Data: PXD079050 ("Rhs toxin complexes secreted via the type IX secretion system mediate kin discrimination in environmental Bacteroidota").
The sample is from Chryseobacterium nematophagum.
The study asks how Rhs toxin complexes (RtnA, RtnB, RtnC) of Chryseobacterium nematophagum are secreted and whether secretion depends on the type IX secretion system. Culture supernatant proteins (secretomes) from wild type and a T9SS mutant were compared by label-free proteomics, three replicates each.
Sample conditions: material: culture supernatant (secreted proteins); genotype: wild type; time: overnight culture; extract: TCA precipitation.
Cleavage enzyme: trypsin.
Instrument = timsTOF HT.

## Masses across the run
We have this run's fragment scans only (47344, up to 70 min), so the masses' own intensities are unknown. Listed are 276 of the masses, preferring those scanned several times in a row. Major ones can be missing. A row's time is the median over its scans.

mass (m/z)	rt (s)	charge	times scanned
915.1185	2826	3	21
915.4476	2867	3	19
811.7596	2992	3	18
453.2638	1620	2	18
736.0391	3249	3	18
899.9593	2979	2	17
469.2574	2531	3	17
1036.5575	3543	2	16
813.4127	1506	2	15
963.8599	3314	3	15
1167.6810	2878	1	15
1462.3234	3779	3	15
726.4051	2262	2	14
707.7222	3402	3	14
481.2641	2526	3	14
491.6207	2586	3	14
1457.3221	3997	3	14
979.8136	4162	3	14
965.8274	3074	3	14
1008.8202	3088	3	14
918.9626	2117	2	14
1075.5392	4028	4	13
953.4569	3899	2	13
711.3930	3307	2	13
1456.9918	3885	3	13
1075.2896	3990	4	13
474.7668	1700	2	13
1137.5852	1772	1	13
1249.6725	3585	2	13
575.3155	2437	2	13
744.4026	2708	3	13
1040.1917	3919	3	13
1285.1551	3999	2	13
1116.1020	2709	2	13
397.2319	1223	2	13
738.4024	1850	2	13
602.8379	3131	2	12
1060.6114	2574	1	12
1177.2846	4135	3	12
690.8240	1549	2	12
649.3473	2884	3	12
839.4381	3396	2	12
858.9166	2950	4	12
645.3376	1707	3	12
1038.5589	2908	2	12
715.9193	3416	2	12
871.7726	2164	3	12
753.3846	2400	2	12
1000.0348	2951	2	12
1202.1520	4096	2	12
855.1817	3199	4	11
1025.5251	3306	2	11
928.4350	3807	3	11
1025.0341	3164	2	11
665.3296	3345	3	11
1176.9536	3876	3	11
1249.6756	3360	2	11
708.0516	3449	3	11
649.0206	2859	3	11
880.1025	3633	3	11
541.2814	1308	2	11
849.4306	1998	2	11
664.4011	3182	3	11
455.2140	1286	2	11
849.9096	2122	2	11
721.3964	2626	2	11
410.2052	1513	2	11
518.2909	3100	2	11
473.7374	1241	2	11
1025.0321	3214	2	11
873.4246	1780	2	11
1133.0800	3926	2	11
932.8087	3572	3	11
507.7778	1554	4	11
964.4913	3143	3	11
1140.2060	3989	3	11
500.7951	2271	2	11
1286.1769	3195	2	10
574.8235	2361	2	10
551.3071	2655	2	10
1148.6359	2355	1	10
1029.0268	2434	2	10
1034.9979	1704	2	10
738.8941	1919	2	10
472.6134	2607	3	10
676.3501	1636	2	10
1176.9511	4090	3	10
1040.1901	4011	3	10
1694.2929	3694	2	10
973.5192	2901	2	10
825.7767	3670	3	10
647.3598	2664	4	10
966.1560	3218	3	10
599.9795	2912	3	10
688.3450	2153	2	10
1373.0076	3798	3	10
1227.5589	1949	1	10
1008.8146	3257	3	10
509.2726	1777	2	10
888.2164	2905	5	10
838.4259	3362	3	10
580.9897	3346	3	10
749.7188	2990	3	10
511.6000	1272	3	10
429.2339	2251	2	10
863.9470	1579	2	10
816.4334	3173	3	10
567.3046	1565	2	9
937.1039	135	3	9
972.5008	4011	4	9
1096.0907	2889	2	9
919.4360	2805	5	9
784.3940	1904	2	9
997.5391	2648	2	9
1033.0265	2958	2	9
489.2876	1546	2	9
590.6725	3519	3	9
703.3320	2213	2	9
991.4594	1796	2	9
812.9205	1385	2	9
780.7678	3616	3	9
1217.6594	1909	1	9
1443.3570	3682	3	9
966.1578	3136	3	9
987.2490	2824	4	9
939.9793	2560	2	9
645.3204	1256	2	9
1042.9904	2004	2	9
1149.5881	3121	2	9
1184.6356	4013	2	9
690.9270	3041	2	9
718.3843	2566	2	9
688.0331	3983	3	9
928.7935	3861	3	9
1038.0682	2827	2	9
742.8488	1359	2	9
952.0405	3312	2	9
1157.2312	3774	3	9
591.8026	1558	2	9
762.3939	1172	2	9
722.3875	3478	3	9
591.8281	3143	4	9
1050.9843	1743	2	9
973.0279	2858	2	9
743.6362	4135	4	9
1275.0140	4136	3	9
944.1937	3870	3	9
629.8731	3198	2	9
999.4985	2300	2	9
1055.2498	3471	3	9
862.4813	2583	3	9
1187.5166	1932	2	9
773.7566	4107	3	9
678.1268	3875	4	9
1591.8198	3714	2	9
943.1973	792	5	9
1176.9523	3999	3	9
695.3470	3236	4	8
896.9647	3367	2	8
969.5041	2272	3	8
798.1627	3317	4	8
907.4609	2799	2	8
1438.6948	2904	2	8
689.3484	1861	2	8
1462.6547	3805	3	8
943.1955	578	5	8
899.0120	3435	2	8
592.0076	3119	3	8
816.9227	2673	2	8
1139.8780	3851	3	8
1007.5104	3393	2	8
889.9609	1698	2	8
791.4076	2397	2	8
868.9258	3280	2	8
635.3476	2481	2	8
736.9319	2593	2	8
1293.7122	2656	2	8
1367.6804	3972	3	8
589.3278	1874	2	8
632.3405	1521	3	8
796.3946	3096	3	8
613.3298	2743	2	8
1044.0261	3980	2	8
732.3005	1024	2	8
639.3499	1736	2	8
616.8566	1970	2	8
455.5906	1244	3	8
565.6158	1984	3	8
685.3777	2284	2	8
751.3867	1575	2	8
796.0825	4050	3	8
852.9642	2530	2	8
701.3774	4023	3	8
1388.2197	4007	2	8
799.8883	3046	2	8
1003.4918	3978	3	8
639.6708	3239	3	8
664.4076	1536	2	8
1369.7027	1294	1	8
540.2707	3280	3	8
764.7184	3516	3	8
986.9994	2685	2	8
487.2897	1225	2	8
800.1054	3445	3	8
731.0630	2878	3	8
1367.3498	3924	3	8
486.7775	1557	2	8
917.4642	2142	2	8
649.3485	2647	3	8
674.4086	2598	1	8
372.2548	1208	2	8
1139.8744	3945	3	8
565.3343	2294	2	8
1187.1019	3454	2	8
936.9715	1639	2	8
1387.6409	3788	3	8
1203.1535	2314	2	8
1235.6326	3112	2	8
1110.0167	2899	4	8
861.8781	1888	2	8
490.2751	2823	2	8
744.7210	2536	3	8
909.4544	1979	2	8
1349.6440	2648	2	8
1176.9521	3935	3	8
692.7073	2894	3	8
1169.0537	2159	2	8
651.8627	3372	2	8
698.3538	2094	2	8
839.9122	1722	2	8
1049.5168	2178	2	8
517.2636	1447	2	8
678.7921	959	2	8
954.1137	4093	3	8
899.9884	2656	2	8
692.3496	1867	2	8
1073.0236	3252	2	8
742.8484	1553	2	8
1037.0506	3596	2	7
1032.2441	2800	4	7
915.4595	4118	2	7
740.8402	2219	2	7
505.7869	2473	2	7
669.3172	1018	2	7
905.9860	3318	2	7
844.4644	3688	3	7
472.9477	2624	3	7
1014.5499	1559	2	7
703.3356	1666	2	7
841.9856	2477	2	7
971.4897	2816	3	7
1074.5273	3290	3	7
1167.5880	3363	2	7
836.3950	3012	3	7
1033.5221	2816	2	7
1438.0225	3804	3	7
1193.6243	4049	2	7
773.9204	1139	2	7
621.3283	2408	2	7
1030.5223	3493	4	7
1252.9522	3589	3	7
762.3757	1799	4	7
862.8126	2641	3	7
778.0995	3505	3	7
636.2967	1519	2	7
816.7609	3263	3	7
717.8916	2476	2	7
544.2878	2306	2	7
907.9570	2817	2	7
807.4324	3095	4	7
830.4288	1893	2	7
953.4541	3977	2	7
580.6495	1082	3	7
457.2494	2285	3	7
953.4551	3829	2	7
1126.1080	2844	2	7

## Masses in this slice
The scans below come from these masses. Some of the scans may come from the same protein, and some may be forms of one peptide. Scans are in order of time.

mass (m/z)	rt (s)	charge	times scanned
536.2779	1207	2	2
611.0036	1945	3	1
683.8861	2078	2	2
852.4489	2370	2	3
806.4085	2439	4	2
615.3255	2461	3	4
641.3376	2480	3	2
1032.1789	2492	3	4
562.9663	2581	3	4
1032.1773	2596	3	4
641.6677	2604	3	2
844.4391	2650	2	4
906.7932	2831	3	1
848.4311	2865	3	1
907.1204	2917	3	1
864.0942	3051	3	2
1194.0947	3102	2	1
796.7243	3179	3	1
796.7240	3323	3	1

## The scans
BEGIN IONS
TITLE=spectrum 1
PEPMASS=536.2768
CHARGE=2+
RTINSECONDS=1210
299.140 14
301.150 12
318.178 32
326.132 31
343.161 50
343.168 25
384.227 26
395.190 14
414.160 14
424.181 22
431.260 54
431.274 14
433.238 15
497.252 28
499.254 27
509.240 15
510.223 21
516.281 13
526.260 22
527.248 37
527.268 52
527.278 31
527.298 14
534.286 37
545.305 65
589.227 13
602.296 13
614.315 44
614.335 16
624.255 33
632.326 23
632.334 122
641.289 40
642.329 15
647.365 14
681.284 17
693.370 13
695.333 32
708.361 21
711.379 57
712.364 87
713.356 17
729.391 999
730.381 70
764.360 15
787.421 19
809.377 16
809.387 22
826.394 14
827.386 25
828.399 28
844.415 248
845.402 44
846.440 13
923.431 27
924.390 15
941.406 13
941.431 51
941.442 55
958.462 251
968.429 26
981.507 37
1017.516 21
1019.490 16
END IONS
Best candidate: INDPSNLNGK
Chance of being right: 99%
Source protein: RHS repeat-associated core domain-containing protein (D1632_15395, A0A3M7L9P9)
Ion assignments: y3-NH3 301.15, y3 318.18, b3-NH3 326.13, b3 343.16, int NDPS 414.16, y4 431.26, a5 499.25, b5-H2O 509.24, b5-NH3 510.22, int PSNLN 526.26, b5 527.25, precursor-H2O²⁺ 527.27, y5 545.31, y6-H2O 614.34, b6-NH3 624.26, y6 632.33, b6 641.29, y7-H2O 711.38, y7-NH3 712.36, y7 729.39, y8-NH3 827.39, y8 844.42, y9-NH3 941.43, y9 958.46

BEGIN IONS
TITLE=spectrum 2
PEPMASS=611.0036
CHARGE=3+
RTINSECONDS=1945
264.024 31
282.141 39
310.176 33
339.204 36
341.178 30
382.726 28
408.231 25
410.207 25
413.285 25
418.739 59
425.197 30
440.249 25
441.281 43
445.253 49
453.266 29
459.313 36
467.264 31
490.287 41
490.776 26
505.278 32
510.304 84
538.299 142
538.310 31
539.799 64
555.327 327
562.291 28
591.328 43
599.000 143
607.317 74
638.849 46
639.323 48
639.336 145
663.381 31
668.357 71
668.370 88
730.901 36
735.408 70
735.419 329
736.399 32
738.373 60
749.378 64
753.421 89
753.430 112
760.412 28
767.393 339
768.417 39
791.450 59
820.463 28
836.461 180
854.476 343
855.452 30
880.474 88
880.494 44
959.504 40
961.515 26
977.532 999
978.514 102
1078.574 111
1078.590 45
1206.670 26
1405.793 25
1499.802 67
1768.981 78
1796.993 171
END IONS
Best candidate: KVGGVNPTTPIQTIDYK
Chance of being right: 99%
Source protein: RHS repeat-associated core domain-containing protein (D1632_15395, A0A3M7L9P9)
Ion assignments: y2 310.18, int PIQ 339.20, a5 413.29, b9-H2O²⁺ 418.74, y3 425.20, int TPIQ 440.25, b5 441.28, b10-H2O²⁺ 467.26, b6-NH3 538.30, y9²⁺ 539.80, b6 555.33, y11²⁺ 638.85, y5 639.34, int PIQTID 668.36, b8-H2O 735.42, b8-NH3 736.40, y6-H2O 749.38, b8 753.42, y6 767.39, b9-H2O 836.46, b9 854.48, y7 880.47, y8-H2O 959.50, y8 977.53, y9 1078.57

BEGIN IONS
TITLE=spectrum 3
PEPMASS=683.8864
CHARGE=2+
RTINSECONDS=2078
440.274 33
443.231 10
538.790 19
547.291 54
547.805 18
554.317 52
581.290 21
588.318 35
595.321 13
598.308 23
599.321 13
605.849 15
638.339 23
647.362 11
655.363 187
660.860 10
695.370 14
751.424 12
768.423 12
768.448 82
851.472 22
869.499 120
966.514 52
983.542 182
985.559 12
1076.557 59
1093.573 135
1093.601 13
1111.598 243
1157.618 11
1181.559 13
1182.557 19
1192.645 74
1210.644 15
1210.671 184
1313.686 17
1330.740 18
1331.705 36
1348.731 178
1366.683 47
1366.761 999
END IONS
Best candidate: GVVQNTITNHKR
Chance of being right: 99%
Source protein: RHS repeat-associated core domain-containing protein (D1632_15395, A0A3M7L9P9)
Ion assignments: y3 440.27, y4 554.32, b11-NH3²⁺ 588.32, b6 599.32, y5-NH3 638.34, y5 655.36, b7-NH3 695.37, y6-NH3 751.42, y6 768.45, y7 869.50, y8-NH3 966.51, y8 983.54, y9 1111.60, b11 1192.65, y10 1210.67, precursor 1366.76

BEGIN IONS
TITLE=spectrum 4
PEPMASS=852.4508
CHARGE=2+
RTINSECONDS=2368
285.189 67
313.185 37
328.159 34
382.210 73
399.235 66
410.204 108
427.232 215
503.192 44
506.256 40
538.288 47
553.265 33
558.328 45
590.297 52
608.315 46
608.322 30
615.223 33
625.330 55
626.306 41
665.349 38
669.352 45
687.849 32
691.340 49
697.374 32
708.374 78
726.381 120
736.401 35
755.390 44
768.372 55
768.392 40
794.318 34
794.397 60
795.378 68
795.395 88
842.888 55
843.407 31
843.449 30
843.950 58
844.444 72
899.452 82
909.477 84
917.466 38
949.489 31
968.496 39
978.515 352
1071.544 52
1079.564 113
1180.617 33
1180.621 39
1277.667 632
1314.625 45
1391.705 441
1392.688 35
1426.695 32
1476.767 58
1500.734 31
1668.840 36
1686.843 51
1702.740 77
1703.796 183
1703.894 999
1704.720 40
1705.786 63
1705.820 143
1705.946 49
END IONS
Best candidate: VGGVNPTTPIQ[+0.9840]TIDYK
Chance of being right: 85%
Source protein: RHS repeat-associated core domain-containing protein (D1632_15395, A0A3M7L9P9)
Ion assignments: b4 313.19, int GGVN 328.16, a5 399.24, b5-NH3 410.20, b5 427.23, y4 538.29, b7-NH3 608.32, b7 625.33, y12-NH3²⁺ 687.85, b8-H2O 708.37, b8 726.38, y6 768.37, y15-NH3²⁺ 794.40, precursor-H2O²⁺ 843.45, precursor-H2O²⁺ isotope 843.95, y8 978.52, y9 1079.56, y10 1180.62, y11 1277.67, y12 1391.71, precursor 1703.89

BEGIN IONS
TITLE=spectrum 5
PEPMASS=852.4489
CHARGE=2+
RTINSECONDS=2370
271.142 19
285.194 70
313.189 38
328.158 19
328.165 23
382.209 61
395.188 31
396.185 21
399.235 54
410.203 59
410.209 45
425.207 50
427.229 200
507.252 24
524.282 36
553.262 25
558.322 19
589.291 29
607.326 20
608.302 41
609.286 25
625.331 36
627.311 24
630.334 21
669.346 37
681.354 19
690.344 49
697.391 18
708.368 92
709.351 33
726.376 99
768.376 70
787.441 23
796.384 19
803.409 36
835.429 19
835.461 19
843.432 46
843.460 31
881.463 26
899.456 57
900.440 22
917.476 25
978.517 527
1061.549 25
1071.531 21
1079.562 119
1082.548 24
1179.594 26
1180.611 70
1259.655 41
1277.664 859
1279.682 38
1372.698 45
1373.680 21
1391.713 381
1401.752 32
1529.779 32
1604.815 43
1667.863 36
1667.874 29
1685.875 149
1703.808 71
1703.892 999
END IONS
The same precursor as scan 4 and at about the same time. Shared peaks include that scan's b7, b8, y6, y8, y9, y10, y11 and y12.
Best candidate: VGGVNPTTPIQ[+0.9840]TIDYK
Chance of being right: 95%
Source protein: RHS repeat-associated core domain-containing protein (D1632_15395, A0A3M7L9P9)
Ion assignments: int GVN 271.14, a4 285.19, b4 313.19, a5 399.24, b5-NH3 410.20, y3 425.21, b5 427.23, b6-NH3 507.25, b6 524.28, b7-H2O 607.33, b7-NH3 608.30, b7 625.33, y11-H2O²⁺ 630.33, int PIQ[+0.9840]TID 669.35, b8-H2O 708.37, b8-NH3 709.35, b8 726.38, y6 768.38, precursor-H2O²⁺ 843.43, y7 881.46, y8 978.52, y9-H2O 1061.55, y9 1079.56, y10 1180.61, y11-H2O 1259.66, y11 1277.66, b13 1279.68, y12 1391.71, y14-H2O 1529.78, y15 1604.82, precursor 1703.89

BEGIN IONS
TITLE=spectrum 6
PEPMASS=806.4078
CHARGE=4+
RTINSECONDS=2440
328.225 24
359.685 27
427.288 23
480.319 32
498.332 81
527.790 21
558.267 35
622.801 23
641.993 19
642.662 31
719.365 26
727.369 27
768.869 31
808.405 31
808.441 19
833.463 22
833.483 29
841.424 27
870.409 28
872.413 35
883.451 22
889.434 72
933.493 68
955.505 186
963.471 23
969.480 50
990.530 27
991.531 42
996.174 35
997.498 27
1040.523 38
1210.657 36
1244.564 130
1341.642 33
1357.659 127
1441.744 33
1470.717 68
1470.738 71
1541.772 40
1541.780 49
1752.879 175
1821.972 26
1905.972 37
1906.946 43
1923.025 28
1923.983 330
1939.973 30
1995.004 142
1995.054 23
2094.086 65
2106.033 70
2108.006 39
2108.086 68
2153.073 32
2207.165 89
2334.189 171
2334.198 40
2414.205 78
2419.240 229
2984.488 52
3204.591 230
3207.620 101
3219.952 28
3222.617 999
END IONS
Best candidate: HTHKVDGNPEEILAQNSYNELSQLQ[+0.9840]TKK
Chance of being right: 40%
Alternative assignments: HTHKVDGNPEEILAQNSYNELSQ[+0.9840]LQTKK (35%); HTHKVDGNPEEILAQ[+0.9840]NSYNELSQLQTKK (5%)
Source protein: RHS repeat-associated core domain-containing protein (D1632_15395, A0A3M7L9P9), if the peptide is right
Ion assignments, taking the likeliest candidate: b6²⁺ 359.69, b10²⁺ 558.27, y14²⁺ 841.42, b8 889.43, y16²⁺ 933.49, b11 1244.56, b12 1357.66, b13 1470.74, b14 1541.77, y15 1752.88, y18 2108.09, y20 2334.19, y26 2984.49, precursor 3222.62

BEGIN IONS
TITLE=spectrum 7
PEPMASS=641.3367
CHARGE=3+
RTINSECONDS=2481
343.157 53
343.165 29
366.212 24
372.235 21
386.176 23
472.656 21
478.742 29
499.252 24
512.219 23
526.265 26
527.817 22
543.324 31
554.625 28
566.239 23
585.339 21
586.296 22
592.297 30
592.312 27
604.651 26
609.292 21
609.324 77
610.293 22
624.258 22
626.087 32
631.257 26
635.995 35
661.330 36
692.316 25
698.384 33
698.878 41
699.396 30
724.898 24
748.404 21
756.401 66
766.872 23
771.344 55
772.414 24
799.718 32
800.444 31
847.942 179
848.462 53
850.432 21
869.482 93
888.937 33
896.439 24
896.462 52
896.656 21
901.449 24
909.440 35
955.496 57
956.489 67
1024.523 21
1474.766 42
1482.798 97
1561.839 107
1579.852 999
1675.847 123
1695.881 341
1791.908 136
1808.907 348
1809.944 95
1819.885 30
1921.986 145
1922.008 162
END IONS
Against scan 1, this peptide measures about 850.45 Da heavier. Shared peaks include that scan's b3. Shifted by that mass: that scan's y6 to 1482.80 (y13 here), y7 to 1579.85 (y14 here), y9 to 1808.91 (y16 here).
Best candidate: INDPSNLNGKLFGYEIK
Chance of being right: 99%
Source protein: RHS repeat-associated core domain-containing protein (D1632_15395, A0A3M7L9P9)
Ion assignments: b3 343.17, int PSNLN 526.27, y5-NH3 592.30, y5 609.32, b6-NH3 624.26, y12²⁺ 698.38, y6 756.40, y15²⁺ 847.94, y7 869.48, y16-NH3²⁺ 896.44, y13 1482.80, y14-H2O 1561.84, y14 1579.85, y16-NH3 1791.91, y16 1808.91, precursor 1922.01

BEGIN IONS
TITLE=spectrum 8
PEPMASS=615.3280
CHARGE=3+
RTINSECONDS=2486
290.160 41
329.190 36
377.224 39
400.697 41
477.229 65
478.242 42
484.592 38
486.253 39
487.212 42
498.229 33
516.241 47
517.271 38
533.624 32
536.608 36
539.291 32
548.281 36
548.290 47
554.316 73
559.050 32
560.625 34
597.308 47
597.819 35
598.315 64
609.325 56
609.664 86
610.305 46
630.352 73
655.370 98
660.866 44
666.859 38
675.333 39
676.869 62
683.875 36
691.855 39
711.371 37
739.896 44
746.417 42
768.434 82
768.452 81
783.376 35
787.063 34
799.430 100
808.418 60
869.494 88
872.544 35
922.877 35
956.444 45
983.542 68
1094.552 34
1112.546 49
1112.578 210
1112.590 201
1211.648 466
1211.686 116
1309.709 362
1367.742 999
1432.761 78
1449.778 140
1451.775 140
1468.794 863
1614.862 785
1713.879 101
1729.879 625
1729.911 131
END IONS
Compared with scan 3, the neutral mass is about 477.20 Da heavier. Recurring here: scan 3's y4, y5, y6, y7 and y8.
Best candidate: LDFTGVVQ[+0.9840]NTITNHKR
Chance of being right: 98%
Source protein: RHS repeat-associated core domain-containing protein (D1632_15395, A0A3M7L9P9)
Ion assignments: b4 477.23, b5-H2O 516.24, y14³⁺ 539.29, y9-NH3²⁺ 548.28, y4 554.32, y10-NH3²⁺ 597.82, precursor-H2O³⁺ 609.33, precursor-H2O³⁺ isotope 609.66, y5 655.37, y6 768.45, y14-H2O²⁺ 799.43, y14²⁺ 808.42, y7 869.49, y8 983.54, y9-H2O 1094.55, y9 1112.58, y10 1211.65, y12 1367.74, y13-NH3 1451.78, y13 1468.79, y15-NH3 1713.88

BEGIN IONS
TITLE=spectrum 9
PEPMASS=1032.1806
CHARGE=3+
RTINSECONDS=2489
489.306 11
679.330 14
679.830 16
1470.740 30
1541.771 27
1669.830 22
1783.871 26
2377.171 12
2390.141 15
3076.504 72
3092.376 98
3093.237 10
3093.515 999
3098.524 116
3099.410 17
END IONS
Best candidate: HTHKVDGNPEEILAQNSYNELSQLQTK isolated at M+1
Chance of being right: 75%
Alternative assignments: HTHKVDGNPEEILAQNSYNELSQ[+0.9840]LQTK (10%)
Source protein: RHS repeat-associated core domain-containing protein (D1632_15395, A0A3M7L9P9)
Ion assignments, taking the likeliest candidate: y4 489.31, b12²⁺ 679.33, b12²⁺ isotope 679.83, b13 1470.74, b14 1541.77, b15 1669.83, b16 1783.87, b21 2390.14, precursor 3093.52

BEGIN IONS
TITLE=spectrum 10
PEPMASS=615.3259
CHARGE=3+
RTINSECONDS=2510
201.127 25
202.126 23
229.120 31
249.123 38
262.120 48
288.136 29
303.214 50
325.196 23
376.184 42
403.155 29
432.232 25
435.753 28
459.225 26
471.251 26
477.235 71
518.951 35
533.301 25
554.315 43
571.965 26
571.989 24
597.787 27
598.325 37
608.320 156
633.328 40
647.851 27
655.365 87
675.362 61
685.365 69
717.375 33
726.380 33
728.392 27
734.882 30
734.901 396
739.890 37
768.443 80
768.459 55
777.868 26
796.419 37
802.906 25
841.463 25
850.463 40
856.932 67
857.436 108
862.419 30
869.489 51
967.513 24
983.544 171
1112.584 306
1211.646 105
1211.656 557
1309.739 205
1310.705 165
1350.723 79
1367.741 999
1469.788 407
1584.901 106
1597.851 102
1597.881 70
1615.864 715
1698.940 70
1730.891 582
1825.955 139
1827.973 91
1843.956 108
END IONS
Same precursor as scan 8 and at about the same time. The peaks in common include scan 8's y4, y5, y6, y7, y8, y9, y10 and y12.
Best candidate: LDFTGVVQ[+0.9840]NTITNHKR
Chance of being right: 98%
Source protein: RHS repeat-associated core domain-containing protein (D1632_15395, A0A3M7L9P9)
Ion assignments: a2 201.13, b2 229.12, int FT 249.12, y2 303.21, b3 376.18, b4-H2O 459.23, b4 477.24, y4 554.32, b6 633.33, y5 655.37, y12-H2O²⁺ 675.36, y13-NH3²⁺ 726.38, y13²⁺ 734.90, y6 768.44, y15-H2O²⁺ 856.93, y15-NH3²⁺ 857.44, y7 869.49, y8 983.54, y9 1112.58, y10 1211.65, y11 1310.71, y12-NH3 1350.72, y12 1367.74, y14-H2O 1597.85, y14 1615.86, y15 1730.89

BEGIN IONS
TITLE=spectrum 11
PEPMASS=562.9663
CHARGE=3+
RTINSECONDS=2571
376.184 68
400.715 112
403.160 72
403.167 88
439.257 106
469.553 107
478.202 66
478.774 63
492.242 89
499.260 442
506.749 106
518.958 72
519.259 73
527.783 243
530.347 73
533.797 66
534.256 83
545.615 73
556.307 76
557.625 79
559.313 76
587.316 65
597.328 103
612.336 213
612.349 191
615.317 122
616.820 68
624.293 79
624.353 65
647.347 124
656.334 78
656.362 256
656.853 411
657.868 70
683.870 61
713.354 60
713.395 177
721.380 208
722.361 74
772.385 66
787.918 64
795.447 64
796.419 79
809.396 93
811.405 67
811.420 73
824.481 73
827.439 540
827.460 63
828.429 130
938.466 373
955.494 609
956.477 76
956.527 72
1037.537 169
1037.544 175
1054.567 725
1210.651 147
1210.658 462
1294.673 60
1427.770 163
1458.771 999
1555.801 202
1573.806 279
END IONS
Relative to scan 10, the neutral mass is about 157.08 Da lighter. Shared peaks include that scan's b3. Moved by the same mass, divided by the ion's charge: scan 10's y9 to 955.49 (y8 here), y10 to 1054.57 (y9 here), y12 to 1210.65 (y11 here), y13²⁺ to 656.36 (y12²⁺ here), y14 to 1458.77 (y13 here).
Best candidate: LDFTGVVQNTITNHK
Chance of being right: 99%
Source protein: RHS repeat-associated core domain-containing protein (D1632_15395, A0A3M7L9P9)
Ion assignments: b3 376.18, y4 499.26, y9²⁺ 527.78, b5 534.26, y11-NH3²⁺ 597.33, y5 612.35, b6-H2O 615.32, y12-H2O²⁺ 647.35, y12²⁺ 656.36, y6 713.40, y13-NH3²⁺ 721.38, y7 827.44, y8-NH3 938.47, y8 955.49, b9-H2O 956.48, y9-NH3 1037.54, y9 1054.57, y11 1210.65, y12-NH3 1294.67, y13 1458.77, y14-H2O 1555.80, y14 1573.81

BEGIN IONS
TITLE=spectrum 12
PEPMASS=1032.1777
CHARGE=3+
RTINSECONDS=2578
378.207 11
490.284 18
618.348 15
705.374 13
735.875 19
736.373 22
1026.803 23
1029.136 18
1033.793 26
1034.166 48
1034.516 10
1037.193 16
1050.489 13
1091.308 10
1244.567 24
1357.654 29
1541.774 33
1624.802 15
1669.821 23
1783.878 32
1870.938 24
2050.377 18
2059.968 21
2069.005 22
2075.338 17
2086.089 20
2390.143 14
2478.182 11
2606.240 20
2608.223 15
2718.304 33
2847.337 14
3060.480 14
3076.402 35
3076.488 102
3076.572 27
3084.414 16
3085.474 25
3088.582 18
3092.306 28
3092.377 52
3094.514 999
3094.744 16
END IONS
Best candidate: HTHKVDGNPEEILAQNSYNELSQLQ[+0.9840]TK
Chance of being right: 75%
Alternative assignments: HTHKVDGNPEEILAQNSYNELSQ[+0.9840]LQTK (10%)
Source protein: RHS repeat-associated core domain-containing protein (D1632_15395, A0A3M7L9P9)
Ion assignments, taking the likeliest candidate: y4 490.28, y5 618.35, y6 705.37, b13²⁺ 735.88, b13²⁺ isotope 736.37, b11 1244.57, b12 1357.65, b14 1541.77, y14 1624.80, b15 1669.82, b16 1783.88, b17 1870.94, b21 2390.14, b24 2718.30, b25 2847.34, precursor 3094.51

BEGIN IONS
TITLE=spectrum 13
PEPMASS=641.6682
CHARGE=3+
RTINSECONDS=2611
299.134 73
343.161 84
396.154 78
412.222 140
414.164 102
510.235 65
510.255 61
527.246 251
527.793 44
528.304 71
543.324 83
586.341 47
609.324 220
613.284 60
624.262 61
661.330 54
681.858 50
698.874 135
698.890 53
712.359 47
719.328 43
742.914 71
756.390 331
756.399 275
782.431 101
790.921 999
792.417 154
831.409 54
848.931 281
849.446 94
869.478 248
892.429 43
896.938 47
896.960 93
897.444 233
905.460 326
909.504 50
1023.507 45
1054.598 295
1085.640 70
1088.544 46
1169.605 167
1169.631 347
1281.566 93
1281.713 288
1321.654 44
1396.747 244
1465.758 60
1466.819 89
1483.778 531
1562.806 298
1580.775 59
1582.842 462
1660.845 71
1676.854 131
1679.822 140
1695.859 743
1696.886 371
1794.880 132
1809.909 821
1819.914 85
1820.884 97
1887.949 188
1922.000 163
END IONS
Relative to scan 7, the neutral mass is about 0.99 Da heavier. Recurring here: scan 7's b3, y5, y6 and y7. Shifted by that mass, divided by the ion's charge: that scan's y12²⁺ to 698.87, y13 to 1483.78, y16 to 1809.91.
Best candidate: INDPSNLN[+0.9840]GKLFGYEIK
Chance of being right: 95%
Alternative assignments: INDPSN[+0.9840]LNGKLFGYEIK (5%)
Source protein: RHS repeat-associated core domain-containing protein (D1632_15395, A0A3M7L9P9)
Ion assignments, taking the likeliest candidate: int PSN 299.13, b3 343.16, int PSNL 412.22, int NDPS 414.16, b5 527.25, y5 609.32, b6-NH3 624.26, y12²⁺ 698.87, y6 756.39, y14²⁺ 790.92, y7 869.48, y16-NH3²⁺ 896.94, y16²⁺ 905.46, y9 1054.60, y10 1169.63, y12 1396.75, y13-H2O 1465.76, y13 1483.78, y14-H2O 1562.81, y15 1695.86, y16 1809.91

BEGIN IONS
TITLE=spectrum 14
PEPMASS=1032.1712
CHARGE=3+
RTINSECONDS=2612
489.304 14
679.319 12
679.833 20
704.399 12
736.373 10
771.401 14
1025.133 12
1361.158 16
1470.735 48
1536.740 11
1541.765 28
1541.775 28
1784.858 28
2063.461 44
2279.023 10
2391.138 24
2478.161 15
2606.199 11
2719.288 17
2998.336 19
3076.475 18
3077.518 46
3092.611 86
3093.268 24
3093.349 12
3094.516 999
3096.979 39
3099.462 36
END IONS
Best candidate: HTHKVDGNPEEILAQN[+0.9840]SYNELSQLQTK
Chance of being right: 45%
Alternative assignments: HTHKVDGNPEEILAQ[+0.9840]NSYNELSQLQTK (40%)
Source protein: RHS repeat-associated core domain-containing protein (D1632_15395, A0A3M7L9P9)
Ion assignments, taking the likeliest candidate: y4 489.30, b12²⁺ 679.32, y6 704.40, b14²⁺ 771.40, b13 1470.74, y13-NH3 1536.74, b14 1541.78, b16 1784.86, b21 2391.14, b22 2478.16, b23 2606.20, b24 2719.29, precursor 3094.52

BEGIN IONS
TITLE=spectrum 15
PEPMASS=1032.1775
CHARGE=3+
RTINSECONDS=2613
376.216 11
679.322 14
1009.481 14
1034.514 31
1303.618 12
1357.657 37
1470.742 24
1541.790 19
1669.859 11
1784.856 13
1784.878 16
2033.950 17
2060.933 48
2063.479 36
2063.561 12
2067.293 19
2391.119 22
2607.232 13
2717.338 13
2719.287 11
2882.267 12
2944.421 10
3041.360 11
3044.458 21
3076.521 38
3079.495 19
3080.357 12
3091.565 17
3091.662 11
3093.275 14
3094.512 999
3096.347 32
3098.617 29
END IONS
Best candidate: HTHKVDGNPEEILAQN[+0.9840]SYNELSQLQTK
Chance of being right: 40%
Alternative assignments: HTHKVDGNPEEILAQ[+0.9840]NSYNELSQLQTK (30%); HTHKVDGNPEEILAQNSYN[+0.9840]ELSQLQTK (10%); HTHKVDGNPEEILAQNSYNELSQ[+0.9840]LQTK (5%)
Source protein: RHS repeat-associated core domain-containing protein (D1632_15395, A0A3M7L9P9)
Ion assignments, taking the likeliest candidate: y3 376.22, b12²⁺ 679.32, b18-NH3²⁺ 1009.48, b23²⁺ 1303.62, b12 1357.66, b13 1470.74, b14 1541.79, b15 1669.86, b16 1784.86, b21 2391.12, b24 2719.29, precursor 3094.51

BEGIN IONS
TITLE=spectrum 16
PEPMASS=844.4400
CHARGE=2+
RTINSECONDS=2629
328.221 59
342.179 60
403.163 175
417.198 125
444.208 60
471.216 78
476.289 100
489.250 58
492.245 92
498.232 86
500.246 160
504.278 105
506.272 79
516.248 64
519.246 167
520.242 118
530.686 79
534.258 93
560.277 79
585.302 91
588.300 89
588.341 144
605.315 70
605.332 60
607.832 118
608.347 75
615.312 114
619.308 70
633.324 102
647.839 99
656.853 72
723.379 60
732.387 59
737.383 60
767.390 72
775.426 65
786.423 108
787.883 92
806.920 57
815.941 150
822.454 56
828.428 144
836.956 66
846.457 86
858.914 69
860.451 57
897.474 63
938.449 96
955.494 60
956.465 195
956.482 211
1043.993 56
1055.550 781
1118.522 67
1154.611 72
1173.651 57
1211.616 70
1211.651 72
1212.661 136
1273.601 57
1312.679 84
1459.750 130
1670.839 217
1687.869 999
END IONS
Compared with scan 11, the neutral mass is about 0.99 Da heavier. Shared peaks include scan 11's b5. Shifted by that mass: that scan's y4 to 500.25, y7 to 828.43, y8 to 956.48, y9 to 1055.55, y11 to 1211.65.
Best candidate: LDFTGVVQNTITN[+0.9840]HK
Chance of being right: 85%
Source protein: RHS repeat-associated core domain-containing protein (D1632_15395, A0A3M7L9P9)
Ion assignments: int VQN 342.18, y4 500.25, b5-H2O 516.25, b5 534.26, a6 605.33, b6-H2O 615.31, b6 633.32, y12-H2O²⁺ 647.84, y12²⁺ 656.85, b7 732.39, y14²⁺ 787.88, y7 828.43, b8 860.45, y8 956.48, y9 1055.55, y10 1154.61, y11 1211.65, y12 1312.68, y13 1459.75, precursor 1687.87

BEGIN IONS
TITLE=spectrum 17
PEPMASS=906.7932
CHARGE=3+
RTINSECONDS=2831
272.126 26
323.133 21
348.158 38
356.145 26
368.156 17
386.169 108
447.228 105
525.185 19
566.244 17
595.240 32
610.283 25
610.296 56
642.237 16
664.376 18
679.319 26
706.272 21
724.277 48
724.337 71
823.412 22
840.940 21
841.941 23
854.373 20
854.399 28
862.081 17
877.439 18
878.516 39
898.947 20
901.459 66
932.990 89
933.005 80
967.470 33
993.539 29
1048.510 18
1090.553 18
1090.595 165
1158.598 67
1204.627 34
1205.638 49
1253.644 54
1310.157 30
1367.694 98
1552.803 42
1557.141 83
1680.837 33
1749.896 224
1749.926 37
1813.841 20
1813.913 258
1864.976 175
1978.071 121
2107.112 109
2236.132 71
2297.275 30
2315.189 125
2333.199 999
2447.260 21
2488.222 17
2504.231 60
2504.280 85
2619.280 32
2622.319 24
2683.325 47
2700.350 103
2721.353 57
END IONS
Best candidate: VDGNPEEILAQNSYNELSQLQTKK
Chance of being right: 90%
Source protein: RHS repeat-associated core domain-containing protein (D1632_15395, A0A3M7L9P9)
Ion assignments: b3 272.13, int PEE 356.15, b4-H2O 368.16, b4 386.17, b6-NH3 595.24, b7-NH3 724.28, y14²⁺ 840.94, b8 854.40, y16²⁺ 932.99, b9 967.47, y20-NH3²⁺ 1158.60, y23²⁺ 1310.16, y13 1552.80, y14 1680.84, y16 1864.98, y17 1978.07, y18 2107.11, y19 2236.13, y20-H2O 2315.19, y20 2333.20, y21 2447.26, y22 2504.28, y23 2619.28
Apparently also in the isolation window: TM[+15.9949]VVYNPDITNYIVR (2+, m/z 907.46): b3 348.16, b4 447.23, b5 610.30, y5 664.38, b6 724.34, y7 878.52, y8 993.54, y9 1090.60, y11 1367.69

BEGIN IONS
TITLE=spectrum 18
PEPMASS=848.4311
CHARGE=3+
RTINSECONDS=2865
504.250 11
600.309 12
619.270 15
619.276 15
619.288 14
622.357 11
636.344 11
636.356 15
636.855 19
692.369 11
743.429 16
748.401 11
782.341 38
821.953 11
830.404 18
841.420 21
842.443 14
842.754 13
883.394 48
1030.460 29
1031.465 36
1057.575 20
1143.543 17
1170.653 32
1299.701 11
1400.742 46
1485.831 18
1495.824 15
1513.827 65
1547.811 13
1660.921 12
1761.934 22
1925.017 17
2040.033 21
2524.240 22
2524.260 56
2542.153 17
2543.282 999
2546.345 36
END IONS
Best candidate: RLNTDTEKVITEIFTYDSQNR
Chance of being right: 99%
Source protein: RHS repeat-associated core domain-containing protein (D1632_15395, A0A3M7L9P9)
Ion assignments: y4 504.25, b5 600.31, y5 619.28, b11²⁺ 636.36, b11²⁺ isotope 636.86, b12-NH3²⁺ 692.37, b13-H2O²⁺ 748.40, y6 782.34, b14-H2O²⁺ 821.95, b7 830.40, precursor-NH3³⁺ 842.75, y7 883.39, y8 1030.46, y8 isotope 1031.47, b9 1057.58, y9 1143.54, b10 1170.65, b12 1400.74, a13 1485.83, b13-H2O 1495.82, b13 1513.83, b14 1660.92, b15 1761.93, b16 1925.02, b17 2040.03, precursor 2543.28

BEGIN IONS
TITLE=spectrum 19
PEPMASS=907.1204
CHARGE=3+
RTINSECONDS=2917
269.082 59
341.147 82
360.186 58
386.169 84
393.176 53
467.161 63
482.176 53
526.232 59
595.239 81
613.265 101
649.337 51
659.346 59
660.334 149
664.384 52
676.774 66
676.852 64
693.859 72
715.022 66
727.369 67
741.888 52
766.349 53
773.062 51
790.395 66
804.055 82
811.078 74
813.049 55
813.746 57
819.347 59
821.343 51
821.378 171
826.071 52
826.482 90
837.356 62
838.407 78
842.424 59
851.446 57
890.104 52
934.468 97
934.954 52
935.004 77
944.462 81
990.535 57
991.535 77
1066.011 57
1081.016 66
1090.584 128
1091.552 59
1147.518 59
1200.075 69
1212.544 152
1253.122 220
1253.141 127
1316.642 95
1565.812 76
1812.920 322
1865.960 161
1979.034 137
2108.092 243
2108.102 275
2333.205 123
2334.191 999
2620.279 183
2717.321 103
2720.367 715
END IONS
Best candidate: VDGNPEEILAQNSYNELSQLQ[+0.9840]TKK
Chance of being right: 20%
Alternative assignments: VDGNPEEILAQNSYNELSQ[+0.9840]LQTKK (20%); VDGNPEEILAQNSYN[+0.9840]ELSQLQTKK (15%); VDGNPEEILAQ[+0.9840]NSYNELSQLQTKK (10%)
Source protein: RHS repeat-associated core domain-containing protein (D1632_15395, A0A3M7L9P9), if the peptide is right
Ion assignments, taking the likeliest candidate: int NPE 341.15, b4 386.17, b6-NH3 595.24, y11²⁺ 676.85, b8-NH3 837.36, y22²⁺ 1253.12, y16 1865.96, y17 1979.03, y18 2108.09, y20 2334.19, y23 2620.28

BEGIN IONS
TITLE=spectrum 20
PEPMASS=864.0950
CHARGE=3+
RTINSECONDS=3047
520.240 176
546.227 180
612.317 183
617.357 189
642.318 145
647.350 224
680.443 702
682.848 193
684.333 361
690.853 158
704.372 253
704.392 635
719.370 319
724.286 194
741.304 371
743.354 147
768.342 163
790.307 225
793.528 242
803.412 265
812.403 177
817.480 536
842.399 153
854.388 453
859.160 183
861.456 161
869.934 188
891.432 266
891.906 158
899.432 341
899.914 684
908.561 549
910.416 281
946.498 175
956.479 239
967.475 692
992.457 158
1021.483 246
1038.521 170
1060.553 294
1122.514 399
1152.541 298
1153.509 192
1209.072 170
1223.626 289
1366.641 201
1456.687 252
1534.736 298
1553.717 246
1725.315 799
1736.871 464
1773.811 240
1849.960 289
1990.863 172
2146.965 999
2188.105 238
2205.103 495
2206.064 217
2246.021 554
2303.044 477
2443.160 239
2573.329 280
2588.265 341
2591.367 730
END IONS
Against scan 17, this peptide measures about 128.09 Da lighter. The peaks in common include that scan's b8 and b9. Shifted by that mass: that scan's y16 to 1736.87 (y15 here), y17 to 1849.96 (y16 here), y20 to 2205.10 (y19 here).
Best candidate: VDGNPEEILAQNSYNELSQLQTK
Chance of being right: 90%
Source protein: RHS repeat-associated core domain-containing protein (D1632_15395, A0A3M7L9P9)
Ion assignments: int YNEL 520.24, y10²⁺ 612.32, y5 617.36, y6 704.39, b7-NH3 724.29, b7 741.30, y14²⁺ 812.40, y7 817.48, b8 854.39, b9 967.48, b10-NH3 1021.48, b10 1038.52, y9 1060.55, y10 1223.63, y13-H2O 1534.74, y15 1736.87, b16 1773.81, y16 1849.96, y19-NH3 2188.11, y19 2205.10

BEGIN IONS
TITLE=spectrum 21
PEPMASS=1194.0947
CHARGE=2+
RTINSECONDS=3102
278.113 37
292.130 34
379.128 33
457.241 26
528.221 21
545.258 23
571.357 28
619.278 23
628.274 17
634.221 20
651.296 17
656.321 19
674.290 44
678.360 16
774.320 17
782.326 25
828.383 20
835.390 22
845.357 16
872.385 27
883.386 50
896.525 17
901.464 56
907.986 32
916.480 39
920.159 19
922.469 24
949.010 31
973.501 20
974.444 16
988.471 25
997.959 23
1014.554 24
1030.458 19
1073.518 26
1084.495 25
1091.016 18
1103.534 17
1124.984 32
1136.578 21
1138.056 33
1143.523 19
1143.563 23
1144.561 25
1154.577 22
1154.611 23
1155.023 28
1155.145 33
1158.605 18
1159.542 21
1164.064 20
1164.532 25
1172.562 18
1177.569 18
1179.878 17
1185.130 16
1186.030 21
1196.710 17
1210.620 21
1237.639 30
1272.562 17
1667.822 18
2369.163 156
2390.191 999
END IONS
Against scan 18, this peptide measures about 156.10 Da lighter. Recurring here: that scan's y5, y7, y8 and y9. Moved by the same mass: that scan's b9 to 901.46 (b8 here), b10 to 1014.55 (b9 here).
Best candidate: LNTDTEKVITEIFTYDSQNR
Chance of being right: 90%
Source protein: RHS repeat-associated core domain-containing protein (D1632_15395, A0A3M7L9P9)
Ion assignments: b5-NH3 528.22, b5 545.26, y5 619.28, y10-NH3²⁺ 628.27, b6 674.29, y7 883.39, b8 901.46, b9 1014.55, y8 1030.46, y9 1143.52, y10 1272.56

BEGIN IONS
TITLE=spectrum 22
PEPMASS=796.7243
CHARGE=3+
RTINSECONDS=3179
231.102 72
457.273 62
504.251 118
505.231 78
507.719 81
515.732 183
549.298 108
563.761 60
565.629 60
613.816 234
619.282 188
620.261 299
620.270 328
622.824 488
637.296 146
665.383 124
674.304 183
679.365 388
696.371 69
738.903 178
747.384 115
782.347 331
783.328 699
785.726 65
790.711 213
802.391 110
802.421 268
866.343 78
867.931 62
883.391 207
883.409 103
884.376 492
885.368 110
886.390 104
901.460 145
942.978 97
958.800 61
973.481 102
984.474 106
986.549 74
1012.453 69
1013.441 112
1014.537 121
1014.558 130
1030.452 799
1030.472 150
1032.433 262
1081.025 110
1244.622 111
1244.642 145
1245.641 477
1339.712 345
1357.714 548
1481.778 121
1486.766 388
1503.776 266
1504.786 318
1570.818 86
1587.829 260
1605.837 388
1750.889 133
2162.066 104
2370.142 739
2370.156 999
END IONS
Best candidate: LNTDTEKVITEIFTYDSQNR isolated at M+1
Chance of being right: 80%
Alternative assignments: LNTDTEKVITEIFTYDSQNR[+0.9840] (5%)
Source protein: RHS repeat-associated core domain-containing protein (D1632_15395, A0A3M7L9P9)
Ion assignments, taking the likeliest candidate: y4 504.25, y8²⁺ 515.73, b10-H2O²⁺ 549.30, y9-NH3²⁺ 563.76, b11-H2O²⁺ 613.82, y5 619.28, b11²⁺ 622.82, b6 674.30, b12²⁺ 679.37, y6 782.35, precursor-NH3³⁺ 790.71, b7 802.39, y7 883.39, b8 901.46, a9 986.55, y8-H2O 1012.45, y8-NH3 1013.44, b9 1014.54, y8 1030.45, b11 1244.64, b11 isotope 1245.64, b12-H2O 1339.71, b12 1357.71, b13-H2O 1486.77, b13 1504.79, b14-H2O 1587.83, b14 1605.84, b15-H2O 1750.89

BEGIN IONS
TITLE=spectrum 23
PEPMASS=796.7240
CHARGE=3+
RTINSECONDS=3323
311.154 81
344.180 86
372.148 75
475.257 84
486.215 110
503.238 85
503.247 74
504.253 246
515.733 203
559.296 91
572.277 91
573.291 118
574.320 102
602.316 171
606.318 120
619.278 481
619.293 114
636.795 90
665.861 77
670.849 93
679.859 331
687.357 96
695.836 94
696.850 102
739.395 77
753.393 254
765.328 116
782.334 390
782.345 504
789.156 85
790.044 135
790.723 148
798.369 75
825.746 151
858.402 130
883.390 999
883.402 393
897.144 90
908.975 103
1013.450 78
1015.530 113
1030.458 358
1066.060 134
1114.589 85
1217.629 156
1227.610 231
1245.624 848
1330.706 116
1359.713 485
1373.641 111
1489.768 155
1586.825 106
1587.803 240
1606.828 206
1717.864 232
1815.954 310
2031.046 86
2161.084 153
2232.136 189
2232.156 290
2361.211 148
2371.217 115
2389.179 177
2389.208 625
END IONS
Compared with scan 21, the neutral mass is about 0.98 Da heavier. The peaks in common include that scan's y5, y7 and y8. Shifted by that mass: scan 21's b9 to 1015.53.
Best candidate: LN[+0.9840]TDTEKVITEIFTYDSQNR
Chance of being right: 85%
Source protein: RHS repeat-associated core domain-containing protein (D1632_15395, A0A3M7L9P9)
Ion assignments: int ITE 344.18, y4 504.25, y8²⁺ 515.73, y9²⁺ 572.28, y5 619.28, y10²⁺ 636.80, b12-H2O²⁺ 670.85, b12²⁺ 679.86, b13²⁺ 753.39, y6-NH3 765.33, y6 782.35, precursor-H2O³⁺ 790.72, y7 883.39, b9 1015.53, y8 1030.46, a11 1217.63, b11-H2O 1227.61, b11 1245.62, y11 1373.64, b14 1606.83

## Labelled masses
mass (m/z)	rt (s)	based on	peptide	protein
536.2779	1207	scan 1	INDPSNLNGK	RHS repeat-associated core domain-containing protein (A0A3M7L9P9)
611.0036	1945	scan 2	KVGGVNPTTPIQTIDYK	RHS repeat-associated core domain-containing protein (A0A3M7L9P9)
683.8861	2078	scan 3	GVVQNTITNHKR	RHS repeat-associated core domain-containing protein (A0A3M7L9P9)
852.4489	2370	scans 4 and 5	VGGVNPTTPIQ[+0.9840]TIDYK	RHS repeat-associated core domain-containing protein (A0A3M7L9P9)
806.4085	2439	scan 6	HTHKVDGNPEEILAQNSYNELSQLQ[+0.9840]TKK (only a guess)	RHS repeat-associated core domain-containing protein (A0A3M7L9P9), if the peptide is right
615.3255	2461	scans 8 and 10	LDFTGVVQ[+0.9840]NTITNHKR	RHS repeat-associated core domain-containing protein (A0A3M7L9P9)
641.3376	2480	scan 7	INDPSNLNGKLFGYEIK	RHS repeat-associated core domain-containing protein (A0A3M7L9P9)
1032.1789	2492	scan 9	HTHKVDGNPEEILAQNSYNELSQLQTK isolated at M+1 (uncertain)	RHS repeat-associated core domain-containing protein (A0A3M7L9P9)
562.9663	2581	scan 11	LDFTGVVQNTITNHK	RHS repeat-associated core domain-containing protein (A0A3M7L9P9)
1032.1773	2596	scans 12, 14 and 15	HTHKVDGNPEEILAQNSYNELSQLQ[+0.9840]TK (site uncertain)	RHS repeat-associated core domain-containing protein (A0A3M7L9P9)
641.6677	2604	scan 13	INDPSNLN[+0.9840]GKLFGYEIK (site uncertain)	RHS repeat-associated core domain-containing protein (A0A3M7L9P9)
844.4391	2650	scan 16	LDFTGVVQNTITN[+0.9840]HK	RHS repeat-associated core domain-containing protein (A0A3M7L9P9)
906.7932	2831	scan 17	VDGNPEEILAQNSYNELSQLQTKK	RHS repeat-associated core domain-containing protein (A0A3M7L9P9)
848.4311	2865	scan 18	RLNTDTEKVITEIFTYDSQNR	RHS repeat-associated core domain-containing protein (A0A3M7L9P9)
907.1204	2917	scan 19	VDGNPEEILAQNSYNELSQLQ[+0.9840]TKK (only a guess)	RHS repeat-associated core domain-containing protein (A0A3M7L9P9), if the peptide is right
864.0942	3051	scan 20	VDGNPEEILAQNSYNELSQLQTK	RHS repeat-associated core domain-containing protein (A0A3M7L9P9)
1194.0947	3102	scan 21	LNTDTEKVITEIFTYDSQNR	RHS repeat-associated core domain-containing protein (A0A3M7L9P9)
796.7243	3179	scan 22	LNTDTEKVITEIFTYDSQNR isolated at M+1 (modification uncertain)	RHS repeat-associated core domain-containing protein (A0A3M7L9P9)
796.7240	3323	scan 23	LN[+0.9840]TDTEKVITEIFTYDSQNR	RHS repeat-associated core domain-containing protein (A0A3M7L9P9)

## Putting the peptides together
- Scans 1, 2, 3, 4, 5, 7, 8, 9, 10, 11, 12, 13, 14, 15, 16, 17, 18, 20, 21, 22 and 23: 12 peptides of RHS repeat-associated core domain-containing protein (D1632_15395, A0A3M7L9P9). These scans cover residues 460-495, 499-542 and 552-568 of its 1097 residues. Scans 6 and 19 may belong here too.